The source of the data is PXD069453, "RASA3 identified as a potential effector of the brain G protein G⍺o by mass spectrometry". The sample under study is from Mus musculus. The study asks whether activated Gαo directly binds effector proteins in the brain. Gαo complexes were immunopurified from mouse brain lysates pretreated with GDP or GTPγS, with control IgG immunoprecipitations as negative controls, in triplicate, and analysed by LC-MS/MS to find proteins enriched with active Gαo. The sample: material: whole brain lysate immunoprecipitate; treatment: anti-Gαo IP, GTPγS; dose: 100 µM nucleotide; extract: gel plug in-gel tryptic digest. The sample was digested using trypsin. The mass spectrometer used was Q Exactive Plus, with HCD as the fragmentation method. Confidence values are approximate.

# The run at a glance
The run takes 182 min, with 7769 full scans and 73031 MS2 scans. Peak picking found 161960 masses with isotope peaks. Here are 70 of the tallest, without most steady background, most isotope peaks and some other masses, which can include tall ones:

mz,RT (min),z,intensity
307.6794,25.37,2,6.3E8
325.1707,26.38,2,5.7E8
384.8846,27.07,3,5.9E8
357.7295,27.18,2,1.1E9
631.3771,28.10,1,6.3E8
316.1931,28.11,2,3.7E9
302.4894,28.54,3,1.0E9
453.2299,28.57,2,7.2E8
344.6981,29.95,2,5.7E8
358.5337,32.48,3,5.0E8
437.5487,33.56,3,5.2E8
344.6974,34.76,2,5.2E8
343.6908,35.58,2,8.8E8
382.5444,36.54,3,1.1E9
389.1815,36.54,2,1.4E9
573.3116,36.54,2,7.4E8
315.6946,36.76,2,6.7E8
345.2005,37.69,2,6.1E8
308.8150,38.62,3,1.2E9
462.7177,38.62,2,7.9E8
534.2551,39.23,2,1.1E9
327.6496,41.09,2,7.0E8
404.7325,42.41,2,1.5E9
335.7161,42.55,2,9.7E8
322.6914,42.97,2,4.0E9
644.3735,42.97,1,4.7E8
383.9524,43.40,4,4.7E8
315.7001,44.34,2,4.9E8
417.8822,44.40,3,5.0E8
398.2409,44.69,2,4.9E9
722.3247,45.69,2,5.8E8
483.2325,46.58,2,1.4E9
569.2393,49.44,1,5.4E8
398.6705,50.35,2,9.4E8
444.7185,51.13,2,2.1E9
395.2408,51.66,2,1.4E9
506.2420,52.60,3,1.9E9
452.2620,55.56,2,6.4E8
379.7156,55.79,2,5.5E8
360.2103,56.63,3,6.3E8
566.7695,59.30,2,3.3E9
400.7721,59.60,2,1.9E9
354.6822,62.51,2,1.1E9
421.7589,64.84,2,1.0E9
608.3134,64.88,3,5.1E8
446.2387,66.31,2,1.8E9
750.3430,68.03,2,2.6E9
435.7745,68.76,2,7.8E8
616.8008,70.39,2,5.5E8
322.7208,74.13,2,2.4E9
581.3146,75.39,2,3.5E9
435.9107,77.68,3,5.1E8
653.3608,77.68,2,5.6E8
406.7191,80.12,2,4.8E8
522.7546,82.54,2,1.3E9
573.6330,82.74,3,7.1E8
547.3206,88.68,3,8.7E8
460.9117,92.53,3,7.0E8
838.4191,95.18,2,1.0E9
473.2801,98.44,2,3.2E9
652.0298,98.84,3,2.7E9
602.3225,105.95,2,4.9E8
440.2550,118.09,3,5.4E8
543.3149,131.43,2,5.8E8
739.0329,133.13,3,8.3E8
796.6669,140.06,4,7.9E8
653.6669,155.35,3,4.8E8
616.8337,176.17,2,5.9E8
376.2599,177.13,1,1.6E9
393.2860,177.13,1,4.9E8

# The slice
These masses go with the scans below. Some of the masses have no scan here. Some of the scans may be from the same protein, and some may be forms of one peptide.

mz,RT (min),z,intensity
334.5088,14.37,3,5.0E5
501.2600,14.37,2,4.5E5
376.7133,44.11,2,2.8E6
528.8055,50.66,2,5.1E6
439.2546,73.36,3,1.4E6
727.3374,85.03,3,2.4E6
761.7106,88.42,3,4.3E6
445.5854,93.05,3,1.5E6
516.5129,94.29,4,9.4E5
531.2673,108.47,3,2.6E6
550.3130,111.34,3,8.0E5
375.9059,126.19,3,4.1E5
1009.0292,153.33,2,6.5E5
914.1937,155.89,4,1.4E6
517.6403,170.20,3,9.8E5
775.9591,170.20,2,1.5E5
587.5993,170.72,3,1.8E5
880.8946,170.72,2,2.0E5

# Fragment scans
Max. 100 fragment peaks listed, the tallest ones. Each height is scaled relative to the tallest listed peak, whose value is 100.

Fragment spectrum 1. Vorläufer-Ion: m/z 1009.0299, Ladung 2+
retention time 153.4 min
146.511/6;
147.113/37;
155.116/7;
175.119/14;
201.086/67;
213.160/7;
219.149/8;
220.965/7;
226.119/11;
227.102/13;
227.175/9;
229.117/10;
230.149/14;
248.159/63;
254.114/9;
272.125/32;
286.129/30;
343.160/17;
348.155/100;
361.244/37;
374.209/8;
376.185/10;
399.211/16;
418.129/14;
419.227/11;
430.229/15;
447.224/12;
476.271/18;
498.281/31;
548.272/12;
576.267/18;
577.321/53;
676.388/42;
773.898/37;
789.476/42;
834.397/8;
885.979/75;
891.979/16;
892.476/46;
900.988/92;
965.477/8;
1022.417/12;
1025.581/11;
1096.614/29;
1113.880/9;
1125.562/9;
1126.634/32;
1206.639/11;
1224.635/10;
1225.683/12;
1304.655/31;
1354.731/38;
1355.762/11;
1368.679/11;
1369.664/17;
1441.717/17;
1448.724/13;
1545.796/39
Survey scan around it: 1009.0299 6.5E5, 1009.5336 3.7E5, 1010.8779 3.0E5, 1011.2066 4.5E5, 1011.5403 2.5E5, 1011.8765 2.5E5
Match: no peptide assigned

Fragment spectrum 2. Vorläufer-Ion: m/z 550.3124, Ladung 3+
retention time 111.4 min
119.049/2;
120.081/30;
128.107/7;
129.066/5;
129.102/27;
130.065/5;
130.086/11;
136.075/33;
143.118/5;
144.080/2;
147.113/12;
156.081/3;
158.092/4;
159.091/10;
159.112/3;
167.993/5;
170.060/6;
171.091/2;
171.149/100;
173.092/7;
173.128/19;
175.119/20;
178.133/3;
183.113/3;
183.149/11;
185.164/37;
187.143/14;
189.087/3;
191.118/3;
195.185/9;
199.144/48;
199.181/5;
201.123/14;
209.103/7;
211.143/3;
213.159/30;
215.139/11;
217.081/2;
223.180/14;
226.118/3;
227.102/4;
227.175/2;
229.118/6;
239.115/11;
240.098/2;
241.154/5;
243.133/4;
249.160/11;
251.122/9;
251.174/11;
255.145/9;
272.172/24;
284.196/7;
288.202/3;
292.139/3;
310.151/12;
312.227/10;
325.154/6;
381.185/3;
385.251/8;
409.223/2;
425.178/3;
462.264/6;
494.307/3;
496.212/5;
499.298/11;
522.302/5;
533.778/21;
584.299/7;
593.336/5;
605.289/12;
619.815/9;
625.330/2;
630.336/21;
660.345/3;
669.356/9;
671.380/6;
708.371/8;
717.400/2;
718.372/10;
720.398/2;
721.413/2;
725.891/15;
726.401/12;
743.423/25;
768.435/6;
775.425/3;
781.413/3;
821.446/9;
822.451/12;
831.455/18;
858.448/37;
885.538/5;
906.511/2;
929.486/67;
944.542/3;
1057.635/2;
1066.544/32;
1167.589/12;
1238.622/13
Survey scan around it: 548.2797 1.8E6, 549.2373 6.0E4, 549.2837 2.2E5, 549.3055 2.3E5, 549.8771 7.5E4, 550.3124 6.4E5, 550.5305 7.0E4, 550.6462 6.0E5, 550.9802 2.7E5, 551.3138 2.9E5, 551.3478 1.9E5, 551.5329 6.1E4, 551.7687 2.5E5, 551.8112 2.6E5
Match: VVLVATHADIMNIPR
Confidence in the match: very high
From: Death-associated protein kinase 1 (Dapk1, Q80YE7)
Peak assignments: 158.092 [y1-NH3]; 171.149 [a2]; 173.092 [int. AT]; 175.119 [y1]; 183.149 [int. IP-CO]; 185.164 [int. VL-CO]; 199.144 [b2]; 201.123 [int. DI-CO]; 209.103 [int. HA]; 211.143 [int. IP]; 213.159 [int. VL]; 229.118 [int. DI]; 239.115 [int. TH]; 255.145 [y2-NH3]; 272.172 [y2]; 284.196 [int. LVA]; 292.139 [int. ATH-H2O]; 310.151 [int. ATH]; 312.227 [b3]; 381.185 [int. ATHA]; 385.251 [y3]; 425.178 [int. THAD]; 499.298 [y4]; 533.778 [y9(2+)]; 584.299 [y10(2+)]; 619.815 [y11(2+)]; 630.336 [y5]; 660.345 [y12-H2O(2+)]; 669.356 [y12(2+)]; 725.891 [y13(2+)]; 726.401 [y6-NH3]; 743.423 [y6]; 775.425 [y14(2+)]; 858.448 [y7]; 906.511 [b9]; 929.486 [y8]; 1066.544 [y9]; 1167.589 [y10]; 1238.622 [y11]

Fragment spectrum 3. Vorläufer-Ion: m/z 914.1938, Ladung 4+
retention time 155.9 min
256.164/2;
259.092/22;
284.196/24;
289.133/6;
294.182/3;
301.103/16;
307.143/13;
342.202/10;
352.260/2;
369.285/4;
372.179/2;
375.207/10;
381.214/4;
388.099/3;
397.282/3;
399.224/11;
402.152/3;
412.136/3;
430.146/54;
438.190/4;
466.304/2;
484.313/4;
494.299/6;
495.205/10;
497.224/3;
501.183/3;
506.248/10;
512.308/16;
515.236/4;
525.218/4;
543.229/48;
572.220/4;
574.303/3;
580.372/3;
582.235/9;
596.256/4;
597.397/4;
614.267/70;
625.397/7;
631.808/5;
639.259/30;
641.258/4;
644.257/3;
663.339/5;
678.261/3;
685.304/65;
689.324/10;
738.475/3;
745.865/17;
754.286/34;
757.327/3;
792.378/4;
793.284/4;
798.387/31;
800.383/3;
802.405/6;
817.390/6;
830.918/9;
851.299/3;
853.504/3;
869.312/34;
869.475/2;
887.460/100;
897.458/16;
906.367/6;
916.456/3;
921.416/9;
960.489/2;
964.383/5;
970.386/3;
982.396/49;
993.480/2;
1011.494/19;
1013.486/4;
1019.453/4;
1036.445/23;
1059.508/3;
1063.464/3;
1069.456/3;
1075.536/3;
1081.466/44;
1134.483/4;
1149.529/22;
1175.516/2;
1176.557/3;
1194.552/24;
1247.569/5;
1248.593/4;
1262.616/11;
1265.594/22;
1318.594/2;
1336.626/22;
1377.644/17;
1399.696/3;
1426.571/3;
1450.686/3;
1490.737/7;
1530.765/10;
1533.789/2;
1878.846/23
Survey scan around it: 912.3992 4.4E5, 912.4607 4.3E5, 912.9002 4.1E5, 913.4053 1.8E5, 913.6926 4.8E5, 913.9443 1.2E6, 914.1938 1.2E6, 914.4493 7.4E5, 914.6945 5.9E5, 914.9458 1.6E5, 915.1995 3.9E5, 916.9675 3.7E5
Match: SYFPPKGYAFLLFQEESSVQALIDAC[Carbamidomethyl]IEEDGK with an M+2 precursor
Confidence in the match: very low
Alternatives: SYFPPKGYAFLLFQEESSVQALIDAC[Carbamidomethyl]LEEDGK with an M+2 precursor (very low)
The I/L forms fit the peaks equally well.
From: Cytoplasmic polyadenylation element-binding protein 2 (Cpeb2, Q812E0) (or a close relative), if the peptide is right
Peak assignments for the leading candidate: 289.133 [y5(2+)]; 506.248 [b9(2+)]; 631.808 [y11(2+)]; 921.416 [y8]; 993.480 [b9-H2O]; 1011.494 [b9]; 1036.445 [y9]; 1149.529 [y10]; 1262.616 [y11]; 1530.765 [y27(2+)]

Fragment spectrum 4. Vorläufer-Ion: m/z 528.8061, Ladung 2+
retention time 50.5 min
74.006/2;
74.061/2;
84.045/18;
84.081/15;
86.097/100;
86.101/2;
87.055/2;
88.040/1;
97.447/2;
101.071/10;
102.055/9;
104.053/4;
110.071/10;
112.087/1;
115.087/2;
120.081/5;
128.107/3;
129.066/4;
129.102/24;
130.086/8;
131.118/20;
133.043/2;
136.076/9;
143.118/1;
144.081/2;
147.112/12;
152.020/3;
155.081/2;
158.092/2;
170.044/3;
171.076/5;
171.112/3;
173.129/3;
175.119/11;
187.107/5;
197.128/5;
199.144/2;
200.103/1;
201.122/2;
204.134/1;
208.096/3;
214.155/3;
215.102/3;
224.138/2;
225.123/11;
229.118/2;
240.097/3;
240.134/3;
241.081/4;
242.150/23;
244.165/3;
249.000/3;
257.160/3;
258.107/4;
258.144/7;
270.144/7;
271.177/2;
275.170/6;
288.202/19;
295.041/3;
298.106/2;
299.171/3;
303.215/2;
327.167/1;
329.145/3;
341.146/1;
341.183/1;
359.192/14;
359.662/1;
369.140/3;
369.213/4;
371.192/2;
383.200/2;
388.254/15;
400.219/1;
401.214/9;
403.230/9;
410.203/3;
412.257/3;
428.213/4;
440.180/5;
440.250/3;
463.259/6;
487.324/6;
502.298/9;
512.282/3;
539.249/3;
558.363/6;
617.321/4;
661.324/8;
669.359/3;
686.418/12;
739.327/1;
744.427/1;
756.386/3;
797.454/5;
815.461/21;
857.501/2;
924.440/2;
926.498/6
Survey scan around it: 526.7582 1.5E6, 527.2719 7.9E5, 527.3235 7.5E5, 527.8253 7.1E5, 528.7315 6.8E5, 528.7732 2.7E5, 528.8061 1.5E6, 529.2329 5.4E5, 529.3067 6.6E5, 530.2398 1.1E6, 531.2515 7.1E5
Match: IQEGAAVLQK
Confidence in the match: very high
From: ADP-ribosylation factor 4 (Arf4, P61750)
Peak assignments: 84.045 [immonium E-H2O]; 84.081 [immonium K-NH3]; 86.097 [immonium L/I]; 101.071 [immonium Q]; 102.055 [immonium E]; 129.066 [int. GA]; 129.102 [y1-H2O]; 130.086 [y1-NH3]; 143.118 [int. AV-CO]; 147.112 [y1]; 171.112 [int. AV]; 200.103 [int. GAA]; 214.155 [a2]; 224.138 [b2-H2O]; 225.123 [b2-NH3]; 240.097 [int. QE-H2O]; 242.150 [b2]; 257.160 [y2-H2O]; 258.107 [int. QE]; 258.144 [y2-NH3]; 275.170 [y2]; 299.171 [int. GAAV]; 329.145 [int. EGAA]; 371.192 [b3]; 388.254 [y3]; 400.219 [a4]; 410.203 [b4-H2O]; 412.257 [int. AVLQ]; 428.213 [b4]; 463.259 [y9-H2O(2+)]; 487.324 [y4]; 558.363 [y5]; 669.359 [b7]; 686.418 [y7]; 797.454 [y8-H2O]; 815.461 [y8]; 926.498 [y9-NH3]

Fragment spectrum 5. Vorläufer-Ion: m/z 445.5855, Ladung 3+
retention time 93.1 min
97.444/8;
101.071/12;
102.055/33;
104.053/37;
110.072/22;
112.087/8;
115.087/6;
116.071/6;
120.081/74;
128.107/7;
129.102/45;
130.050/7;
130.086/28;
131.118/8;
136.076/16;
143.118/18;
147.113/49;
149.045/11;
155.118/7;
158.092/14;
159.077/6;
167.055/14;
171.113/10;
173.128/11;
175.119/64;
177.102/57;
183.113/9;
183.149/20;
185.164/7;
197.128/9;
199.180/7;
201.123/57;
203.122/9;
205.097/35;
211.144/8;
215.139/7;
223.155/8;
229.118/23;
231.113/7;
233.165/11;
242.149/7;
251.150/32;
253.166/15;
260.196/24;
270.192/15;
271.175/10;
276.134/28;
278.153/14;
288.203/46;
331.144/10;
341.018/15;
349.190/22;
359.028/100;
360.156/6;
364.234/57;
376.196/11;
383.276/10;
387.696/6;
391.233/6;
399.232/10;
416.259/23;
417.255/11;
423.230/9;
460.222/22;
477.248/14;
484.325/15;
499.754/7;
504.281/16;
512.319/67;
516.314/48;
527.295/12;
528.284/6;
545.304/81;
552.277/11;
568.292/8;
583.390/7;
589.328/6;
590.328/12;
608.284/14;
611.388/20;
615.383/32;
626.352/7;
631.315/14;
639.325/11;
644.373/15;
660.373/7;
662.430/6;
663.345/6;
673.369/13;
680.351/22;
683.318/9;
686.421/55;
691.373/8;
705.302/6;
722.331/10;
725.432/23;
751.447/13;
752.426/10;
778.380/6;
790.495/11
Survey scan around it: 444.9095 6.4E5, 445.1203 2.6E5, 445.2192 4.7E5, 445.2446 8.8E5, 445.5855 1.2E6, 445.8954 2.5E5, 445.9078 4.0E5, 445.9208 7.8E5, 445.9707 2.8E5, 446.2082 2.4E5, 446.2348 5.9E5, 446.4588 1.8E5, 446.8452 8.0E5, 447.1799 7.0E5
Match: IHLPETVEQLR
Confidence in the match: very high
From: Peripheral plasma membrane protein CASK (Cask, O70589)
Peak assignments: 101.071 [immonium Q]; 102.055 [immonium E]; 110.072 [immonium H]; 112.087 [immonium R-NH3]; 158.092 [y1-NH3]; 175.119 [y1]; 223.155 [a2]; 251.150 [b2]; 270.192 [y2-H2O]; 271.175 [y2-NH3]; 288.203 [y2]; 364.234 [b3]; 399.232 [y3-NH3]; 416.259 [y3]; 477.248 [int. HLPE]; 527.295 [y4-H2O]; 545.304 [y4]; 590.328 [b5]; 644.373 [y5]; 673.369 [b6-H2O]; 691.373 [b6]

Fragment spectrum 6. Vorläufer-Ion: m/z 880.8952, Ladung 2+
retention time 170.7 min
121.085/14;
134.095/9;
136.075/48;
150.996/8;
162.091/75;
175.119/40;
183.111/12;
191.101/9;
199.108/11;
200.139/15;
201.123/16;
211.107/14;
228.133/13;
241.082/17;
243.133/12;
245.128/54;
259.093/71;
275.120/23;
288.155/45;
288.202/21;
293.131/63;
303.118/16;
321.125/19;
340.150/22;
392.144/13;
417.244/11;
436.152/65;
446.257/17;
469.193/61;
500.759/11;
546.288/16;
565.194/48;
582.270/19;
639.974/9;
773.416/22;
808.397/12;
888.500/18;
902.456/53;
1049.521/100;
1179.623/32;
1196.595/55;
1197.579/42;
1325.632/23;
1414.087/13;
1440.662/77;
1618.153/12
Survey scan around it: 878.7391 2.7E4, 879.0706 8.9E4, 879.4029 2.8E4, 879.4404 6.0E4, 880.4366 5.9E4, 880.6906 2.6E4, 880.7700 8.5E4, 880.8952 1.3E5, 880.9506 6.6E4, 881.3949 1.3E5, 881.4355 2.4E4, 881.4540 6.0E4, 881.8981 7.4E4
Match: [Delta:H(2)C(2)]-FM[Oxidation]DEFFEQVEEIR
Confidence in the match: high
From: Syntaxin-1B (Stx1b, P61264) (or a close relative)
Peak assignments: 175.119 [y1]; 200.139 [int. QV-CO]; 228.133 [int. QV]; 241.082 [int. EE-H2O]; 243.133 [int. EI]; 259.093 [int. EE]; 288.202 [y2]; 293.131 [a2]; 303.118 [b2-H2O]; 321.125 [b2]; 392.144 [int. DEF]; 417.244 [y3]; 436.152 [b3]; 546.288 [y4]; 565.194 [b4]; 773.416 [y6]; 902.456 [y7]; 1049.521 [y8]; 1196.595 [y9]; 1325.632 [y10]; 1440.662 [y11]

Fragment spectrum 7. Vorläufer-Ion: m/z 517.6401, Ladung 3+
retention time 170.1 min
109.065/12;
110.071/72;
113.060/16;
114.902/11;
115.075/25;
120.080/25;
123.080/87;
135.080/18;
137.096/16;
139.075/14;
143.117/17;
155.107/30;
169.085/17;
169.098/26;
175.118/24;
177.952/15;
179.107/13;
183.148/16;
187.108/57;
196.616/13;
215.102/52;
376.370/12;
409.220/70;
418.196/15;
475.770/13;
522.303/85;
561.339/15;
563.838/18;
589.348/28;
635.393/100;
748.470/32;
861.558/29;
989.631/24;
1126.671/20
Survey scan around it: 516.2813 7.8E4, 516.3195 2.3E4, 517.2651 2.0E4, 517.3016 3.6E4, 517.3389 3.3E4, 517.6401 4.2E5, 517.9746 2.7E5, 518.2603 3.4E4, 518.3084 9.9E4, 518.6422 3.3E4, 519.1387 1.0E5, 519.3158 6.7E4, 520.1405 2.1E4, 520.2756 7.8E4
Match: VDPLHQLILLFSR
Confidence in the match: very high
From: Ryanodine receptor 2 (Ryr2, E9Q401)
Peak assignments: 110.071 [immonium H]; 120.080 [immonium F]; 175.118 [y1]; 187.108 [a2]; 215.102 [b2]; 409.220 [y3]; 522.303 [y4]; 563.838 [y9(2+)]; 589.348 [int. PLHQL]; 635.393 [y5]; 748.470 [y6]; 861.558 [y7]; 989.631 [y8]; 1126.671 [y9]

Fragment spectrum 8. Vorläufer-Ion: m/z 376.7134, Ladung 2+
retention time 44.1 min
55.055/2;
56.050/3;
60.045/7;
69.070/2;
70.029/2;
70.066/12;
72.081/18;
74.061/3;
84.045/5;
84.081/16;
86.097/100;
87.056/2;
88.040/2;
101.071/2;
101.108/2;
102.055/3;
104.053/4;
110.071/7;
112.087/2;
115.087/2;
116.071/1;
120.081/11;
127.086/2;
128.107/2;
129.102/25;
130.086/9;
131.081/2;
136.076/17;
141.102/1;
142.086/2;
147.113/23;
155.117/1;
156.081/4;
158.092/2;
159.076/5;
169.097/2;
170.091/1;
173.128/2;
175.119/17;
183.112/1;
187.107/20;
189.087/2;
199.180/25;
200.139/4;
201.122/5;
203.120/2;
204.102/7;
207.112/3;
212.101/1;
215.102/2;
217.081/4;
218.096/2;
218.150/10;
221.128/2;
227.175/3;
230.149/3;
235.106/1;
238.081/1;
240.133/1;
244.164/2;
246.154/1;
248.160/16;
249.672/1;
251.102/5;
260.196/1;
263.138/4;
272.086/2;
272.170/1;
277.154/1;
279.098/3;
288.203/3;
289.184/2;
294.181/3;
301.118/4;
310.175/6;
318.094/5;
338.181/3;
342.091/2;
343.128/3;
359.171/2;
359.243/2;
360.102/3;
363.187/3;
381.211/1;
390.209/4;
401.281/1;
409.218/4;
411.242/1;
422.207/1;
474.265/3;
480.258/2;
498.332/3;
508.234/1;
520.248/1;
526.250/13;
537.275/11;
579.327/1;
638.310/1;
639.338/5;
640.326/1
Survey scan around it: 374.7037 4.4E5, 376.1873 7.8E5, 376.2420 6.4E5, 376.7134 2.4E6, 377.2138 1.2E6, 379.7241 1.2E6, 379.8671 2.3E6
Match: unknown

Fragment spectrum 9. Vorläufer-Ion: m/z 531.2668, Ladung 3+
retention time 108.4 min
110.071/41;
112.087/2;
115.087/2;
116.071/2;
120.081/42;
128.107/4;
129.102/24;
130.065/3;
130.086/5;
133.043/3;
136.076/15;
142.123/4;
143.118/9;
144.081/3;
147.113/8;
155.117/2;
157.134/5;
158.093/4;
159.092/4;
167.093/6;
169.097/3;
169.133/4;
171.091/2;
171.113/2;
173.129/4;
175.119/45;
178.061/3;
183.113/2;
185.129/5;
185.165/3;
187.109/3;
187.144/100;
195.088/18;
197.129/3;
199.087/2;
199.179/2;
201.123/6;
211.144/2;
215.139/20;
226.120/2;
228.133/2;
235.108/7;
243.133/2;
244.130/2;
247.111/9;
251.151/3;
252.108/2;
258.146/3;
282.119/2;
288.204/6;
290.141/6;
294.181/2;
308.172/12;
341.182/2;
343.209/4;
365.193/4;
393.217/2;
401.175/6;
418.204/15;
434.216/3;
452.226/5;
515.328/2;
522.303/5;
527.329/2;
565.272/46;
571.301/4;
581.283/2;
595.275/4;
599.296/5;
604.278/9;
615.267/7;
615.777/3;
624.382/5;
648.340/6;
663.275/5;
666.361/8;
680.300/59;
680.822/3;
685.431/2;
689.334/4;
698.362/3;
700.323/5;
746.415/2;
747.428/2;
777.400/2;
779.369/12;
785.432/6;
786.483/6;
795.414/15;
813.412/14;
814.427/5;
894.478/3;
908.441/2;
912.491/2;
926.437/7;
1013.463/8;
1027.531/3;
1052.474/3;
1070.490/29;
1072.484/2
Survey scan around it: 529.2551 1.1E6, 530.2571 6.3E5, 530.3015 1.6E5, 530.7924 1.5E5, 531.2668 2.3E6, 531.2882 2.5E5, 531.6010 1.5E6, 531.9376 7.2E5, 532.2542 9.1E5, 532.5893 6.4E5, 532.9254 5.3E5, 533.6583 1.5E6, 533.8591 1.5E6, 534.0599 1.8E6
Match: TLLGHGSFVDFQDR
Confidence in the match: very high
From: Death-associated protein kinase 1 (Dapk1, Q80YE7)
Peak assignments: 110.071 [immonium H]; 112.087 [immonium R-NH3]; 120.081 [immonium F]; 143.118 [int. LG-CO]; 158.093 [y1-NH3]; 167.093 [int. GH-CO]; 171.113 [int. LG]; 175.119 [y1]; 187.144 [a2]; 195.088 [int. GH]; 197.129 [b2-H2O]; 215.139 [b2]; 235.108 [int. SF]; 252.108 [int. GHG]; 282.119 [int. HGS]; 308.172 [int. LGH]; 365.193 [int. LGHG]; 401.175 [y3-NH3]; 418.204 [y3]; 522.303 [b5]; 565.272 [y4]; 595.275 [y10-H2O(2+)]; 604.278 [y10(2+)]; 648.340 [b7-H2O]; 663.275 [y5-NH3]; 666.361 [b7]; 680.300 [y5]; 680.822 [y12-NH3(2+)]; 689.334 [y12(2+)]; 779.369 [y6]; 795.414 [b8-H2O]; 894.478 [b9-H2O]; 912.491 [b9]; 926.437 [y7]; 1013.463 [y8]; 1052.474 [y9-H2O]; 1070.490 [y9]

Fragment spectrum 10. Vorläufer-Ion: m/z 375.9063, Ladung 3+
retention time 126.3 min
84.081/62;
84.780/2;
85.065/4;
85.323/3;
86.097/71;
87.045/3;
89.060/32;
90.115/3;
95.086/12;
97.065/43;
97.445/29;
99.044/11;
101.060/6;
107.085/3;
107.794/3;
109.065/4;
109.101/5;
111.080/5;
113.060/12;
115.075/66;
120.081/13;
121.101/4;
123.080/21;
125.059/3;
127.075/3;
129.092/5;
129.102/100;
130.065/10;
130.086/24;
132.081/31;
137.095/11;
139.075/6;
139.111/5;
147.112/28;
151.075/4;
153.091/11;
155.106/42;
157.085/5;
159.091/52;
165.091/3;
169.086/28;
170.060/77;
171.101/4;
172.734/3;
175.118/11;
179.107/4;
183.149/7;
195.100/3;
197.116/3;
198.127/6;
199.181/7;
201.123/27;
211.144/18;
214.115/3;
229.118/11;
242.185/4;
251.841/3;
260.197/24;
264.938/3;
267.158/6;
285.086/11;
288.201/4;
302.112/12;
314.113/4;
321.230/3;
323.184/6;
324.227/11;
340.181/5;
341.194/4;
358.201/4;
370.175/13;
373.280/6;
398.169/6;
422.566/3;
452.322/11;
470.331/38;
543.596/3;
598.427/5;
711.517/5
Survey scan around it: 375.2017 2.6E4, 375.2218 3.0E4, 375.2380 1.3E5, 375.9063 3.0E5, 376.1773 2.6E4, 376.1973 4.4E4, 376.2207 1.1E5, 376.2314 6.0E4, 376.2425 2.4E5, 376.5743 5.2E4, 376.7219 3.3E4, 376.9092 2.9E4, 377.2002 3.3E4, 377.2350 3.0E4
Match: WDLIKPLLK
Confidence in the match: very high
From: Kalirin (Kalrn, A2CG49)
Peak assignments: 84.081 [immonium K-NH3]; 86.097 [immonium L/I]; 129.102 [y1-H2O]; 130.086 [y1-NH3]; 147.112 [y1]; 159.091 [immonium W]; 242.185 [y2-H2O]; 260.197 [y2]; 302.112 [b2]; 324.227 [int. PLL]; 373.280 [y3]; 452.322 [y4-H2O]; 470.331 [y4]; 598.427 [y5]; 711.517 [y6]

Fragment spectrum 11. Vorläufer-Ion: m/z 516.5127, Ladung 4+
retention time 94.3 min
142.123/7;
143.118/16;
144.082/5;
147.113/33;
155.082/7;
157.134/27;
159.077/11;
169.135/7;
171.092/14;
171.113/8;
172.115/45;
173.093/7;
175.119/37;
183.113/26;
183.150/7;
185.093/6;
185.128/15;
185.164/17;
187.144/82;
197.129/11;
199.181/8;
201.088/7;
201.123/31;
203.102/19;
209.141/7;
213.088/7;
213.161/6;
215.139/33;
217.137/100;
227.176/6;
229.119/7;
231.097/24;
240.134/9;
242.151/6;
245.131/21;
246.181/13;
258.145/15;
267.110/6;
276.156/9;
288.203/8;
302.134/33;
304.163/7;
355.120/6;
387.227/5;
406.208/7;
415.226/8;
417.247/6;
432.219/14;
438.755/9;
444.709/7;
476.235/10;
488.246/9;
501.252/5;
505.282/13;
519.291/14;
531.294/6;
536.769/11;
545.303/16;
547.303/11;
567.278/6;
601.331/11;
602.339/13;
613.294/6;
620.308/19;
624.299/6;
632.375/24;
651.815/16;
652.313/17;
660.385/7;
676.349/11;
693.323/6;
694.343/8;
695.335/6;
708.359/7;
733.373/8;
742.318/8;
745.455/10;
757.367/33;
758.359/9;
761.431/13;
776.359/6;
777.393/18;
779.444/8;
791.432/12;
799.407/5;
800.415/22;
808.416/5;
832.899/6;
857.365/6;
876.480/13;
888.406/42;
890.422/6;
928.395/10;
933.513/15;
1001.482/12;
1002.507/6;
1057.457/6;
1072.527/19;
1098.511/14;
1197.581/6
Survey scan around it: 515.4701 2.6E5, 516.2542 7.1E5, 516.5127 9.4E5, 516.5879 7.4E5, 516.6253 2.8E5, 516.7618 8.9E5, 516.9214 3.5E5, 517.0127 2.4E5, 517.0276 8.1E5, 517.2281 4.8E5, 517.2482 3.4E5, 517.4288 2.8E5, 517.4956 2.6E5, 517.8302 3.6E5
Match: TLLALGC[Carbamidomethyl]HVGIADEHAEEK
Confidence in the match: very high
From: Ryanodine receptor 2 (Ryr2, E9Q401)
Peak assignments: 147.113 [y1]; 187.144 [a2]; 197.129 [b2-H2O]; 203.102 [y3(2+)]; 215.139 [b2]; 258.145 [y2-H2O]; 276.156 [y2]; 476.235 [y4]; 613.294 [y5]; 857.365 [y7]; 928.395 [y8]; 1098.511 [y10]; 1197.581 [y11]

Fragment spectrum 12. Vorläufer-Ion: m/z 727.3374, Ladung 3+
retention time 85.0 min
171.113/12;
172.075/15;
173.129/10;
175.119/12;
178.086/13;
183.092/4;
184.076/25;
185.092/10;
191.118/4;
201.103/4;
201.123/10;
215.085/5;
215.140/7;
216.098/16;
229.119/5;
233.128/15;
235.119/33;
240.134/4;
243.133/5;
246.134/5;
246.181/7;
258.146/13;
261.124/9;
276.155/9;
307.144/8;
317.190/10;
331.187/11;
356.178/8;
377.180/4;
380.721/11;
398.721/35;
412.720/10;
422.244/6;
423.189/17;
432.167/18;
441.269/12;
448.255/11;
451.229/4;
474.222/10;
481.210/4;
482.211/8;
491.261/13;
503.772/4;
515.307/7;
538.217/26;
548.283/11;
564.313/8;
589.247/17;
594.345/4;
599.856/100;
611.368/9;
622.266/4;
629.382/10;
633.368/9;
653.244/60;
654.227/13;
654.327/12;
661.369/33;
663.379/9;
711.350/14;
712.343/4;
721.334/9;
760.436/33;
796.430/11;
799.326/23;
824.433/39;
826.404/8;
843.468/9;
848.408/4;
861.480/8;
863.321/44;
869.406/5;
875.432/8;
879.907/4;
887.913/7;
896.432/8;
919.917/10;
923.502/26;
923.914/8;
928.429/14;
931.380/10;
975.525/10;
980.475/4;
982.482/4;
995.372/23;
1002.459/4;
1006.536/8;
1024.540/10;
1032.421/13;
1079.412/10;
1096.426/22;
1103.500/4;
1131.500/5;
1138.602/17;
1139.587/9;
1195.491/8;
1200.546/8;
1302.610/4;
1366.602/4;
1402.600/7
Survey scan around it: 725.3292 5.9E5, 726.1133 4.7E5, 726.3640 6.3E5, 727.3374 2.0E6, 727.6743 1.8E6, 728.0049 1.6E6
Match: HPSIETLDSPTGSHVEWC[Carbamidomethyl]K
Confidence in the match: high
From: Phosphatidylinositol-3-phosphate phosphatase MTMR1 (Mtmr1, Q9Z2C4)
Peak assignments: 235.119 [b2]; 307.144 [y2]; 622.266 [y4]; 721.334 [y5]; 875.432 [b8-H2O]; 928.429 [b17-H2O(2+)]; 980.475 [b9]; 1103.500 [y9]; 1200.546 [y10]; 1402.600 [y12]

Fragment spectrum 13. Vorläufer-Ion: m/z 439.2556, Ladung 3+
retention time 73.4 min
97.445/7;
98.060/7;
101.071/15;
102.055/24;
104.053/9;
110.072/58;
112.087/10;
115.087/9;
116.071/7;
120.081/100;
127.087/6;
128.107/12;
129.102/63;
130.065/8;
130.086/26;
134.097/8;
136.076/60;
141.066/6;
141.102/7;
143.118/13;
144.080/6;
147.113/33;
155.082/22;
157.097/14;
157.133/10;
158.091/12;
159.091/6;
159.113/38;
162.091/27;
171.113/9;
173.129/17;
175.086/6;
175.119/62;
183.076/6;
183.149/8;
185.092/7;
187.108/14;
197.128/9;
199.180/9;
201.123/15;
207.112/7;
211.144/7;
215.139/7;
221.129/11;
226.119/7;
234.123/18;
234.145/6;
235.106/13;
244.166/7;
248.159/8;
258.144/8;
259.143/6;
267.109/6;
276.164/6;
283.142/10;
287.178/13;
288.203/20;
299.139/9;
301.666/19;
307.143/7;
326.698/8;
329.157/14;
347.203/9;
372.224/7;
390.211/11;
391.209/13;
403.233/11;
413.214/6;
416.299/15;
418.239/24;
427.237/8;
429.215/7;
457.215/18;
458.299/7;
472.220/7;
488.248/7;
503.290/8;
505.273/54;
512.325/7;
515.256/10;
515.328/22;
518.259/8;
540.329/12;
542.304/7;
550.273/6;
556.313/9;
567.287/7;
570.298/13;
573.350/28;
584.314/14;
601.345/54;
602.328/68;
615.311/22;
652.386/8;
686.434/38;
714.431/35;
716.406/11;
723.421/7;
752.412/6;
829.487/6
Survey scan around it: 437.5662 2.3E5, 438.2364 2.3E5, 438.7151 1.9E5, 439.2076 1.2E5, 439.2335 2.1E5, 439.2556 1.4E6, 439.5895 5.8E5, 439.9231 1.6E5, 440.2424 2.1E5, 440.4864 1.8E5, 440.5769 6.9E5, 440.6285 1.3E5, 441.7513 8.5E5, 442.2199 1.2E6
Match: FSRPLLPSAATR
Confidence in the match: very high
From: PH and SEC7 domain-containing protein 1 (Psd, Q5DTT2)
Peak assignments: 112.087 [immonium R-NH3]; 120.081 [immonium F]; 158.091 [y1-NH3]; 175.119 [y1]; 207.112 [a2]; 235.106 [b2]; 259.143 [y2-NH3]; 276.164 [y2]; 301.666 [y6(2+)]; 347.203 [y3]; 391.209 [b3]; 418.239 [y4]; 488.248 [y5-NH3]; 505.273 [y5]; 573.350 [a5]; 584.314 [b5-NH3]; 601.345 [b5]; 602.328 [y6]; 686.434 [a6]; 714.431 [b6]

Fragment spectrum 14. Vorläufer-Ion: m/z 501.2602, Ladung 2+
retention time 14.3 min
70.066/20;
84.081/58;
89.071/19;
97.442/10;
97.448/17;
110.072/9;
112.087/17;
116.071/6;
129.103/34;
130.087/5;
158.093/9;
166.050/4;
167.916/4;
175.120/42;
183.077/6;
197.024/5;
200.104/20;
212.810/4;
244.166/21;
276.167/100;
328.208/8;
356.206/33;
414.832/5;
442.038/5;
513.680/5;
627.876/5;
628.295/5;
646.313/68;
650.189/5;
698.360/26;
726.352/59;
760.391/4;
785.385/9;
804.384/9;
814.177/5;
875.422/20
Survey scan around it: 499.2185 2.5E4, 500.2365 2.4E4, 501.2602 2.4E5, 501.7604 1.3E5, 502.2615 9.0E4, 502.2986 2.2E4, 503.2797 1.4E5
Match: AQRPGSETR
Confidence in the match: high
From: PH and SEC7 domain-containing protein 1 (Psd, Q5DTT2)
Peak assignments: 70.066 [immonium P]; 112.087 [immonium R-NH3]; 158.093 [y1-NH3]; 175.120 [y1]; 183.077 [b2-NH3]; 200.104 [b2]; 276.167 [y2]; 328.208 [a3]; 356.206 [b3]; 628.295 [y6-H2O]; 646.313 [y6]; 698.360 [a7]; 726.352 [b7]; 785.385 [y7-NH3]

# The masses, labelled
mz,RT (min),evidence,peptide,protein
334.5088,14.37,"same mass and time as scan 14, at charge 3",AQRPGSETR,Psd
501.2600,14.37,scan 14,AQRPGSETR,Psd
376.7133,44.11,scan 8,unknown,-
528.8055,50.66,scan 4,IQEGAAVLQK,Arf4
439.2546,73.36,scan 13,FSRPLLPSAATR,Psd
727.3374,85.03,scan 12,HPSIETLDSPTGSHVEWC[Carbamidomethyl]K,Mtmr1
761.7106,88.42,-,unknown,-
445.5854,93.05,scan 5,IHLPETVEQLR,Cask
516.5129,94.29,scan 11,TLLALGC[Carbamidomethyl]HVGIADEHAEEK,Ryr2
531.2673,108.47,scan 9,TLLGHGSFVDFQDR,Dapk1
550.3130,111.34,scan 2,VVLVATHADIMNIPR,Dapk1
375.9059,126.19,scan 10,WDLIKPLLK,Kalrn
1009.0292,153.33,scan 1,unknown,-
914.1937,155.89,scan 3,SYFPPKGYAFLLFQEESSVQALIDAC[Carbamidomethyl]IEEDGK with an M+2 precursor (only a guess),"Cpeb2 (or a close relative), if the peptide is right"
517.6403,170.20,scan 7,VDPLHQLILLFSR,Ryr2
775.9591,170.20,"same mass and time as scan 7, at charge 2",VDPLHQLILLFSR,Ryr2
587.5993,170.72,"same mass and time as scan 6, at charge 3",[Delta:H(2)C(2)]-FM[Oxidation]DEFFEQVEEIR,Stx1b (or a close relative)
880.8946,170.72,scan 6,[Delta:H(2)C(2)]-FM[Oxidation]DEFFEQVEEIR,Stx1b (or a close relative)

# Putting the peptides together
- Scans 2 and 9: 2 peptides of Death-associated protein kinase 1 (Dapk1, Q80YE7). These scans cover residues 562-575 and 882-896 of its 1442 residues.
- Scans 7 and 11: 2 peptides of Ryanodine receptor 2 (Ryr2, E9Q401). These scans cover residues 942-960 and 3660-3672 of its 4966 residues.
- Scans 13 and 14: 2 peptides of PH and SEC7 domain-containing protein 1 (Psd, Q5DTT2). These scans cover residues 886-897 and 1006-1014 of its 1024 residues.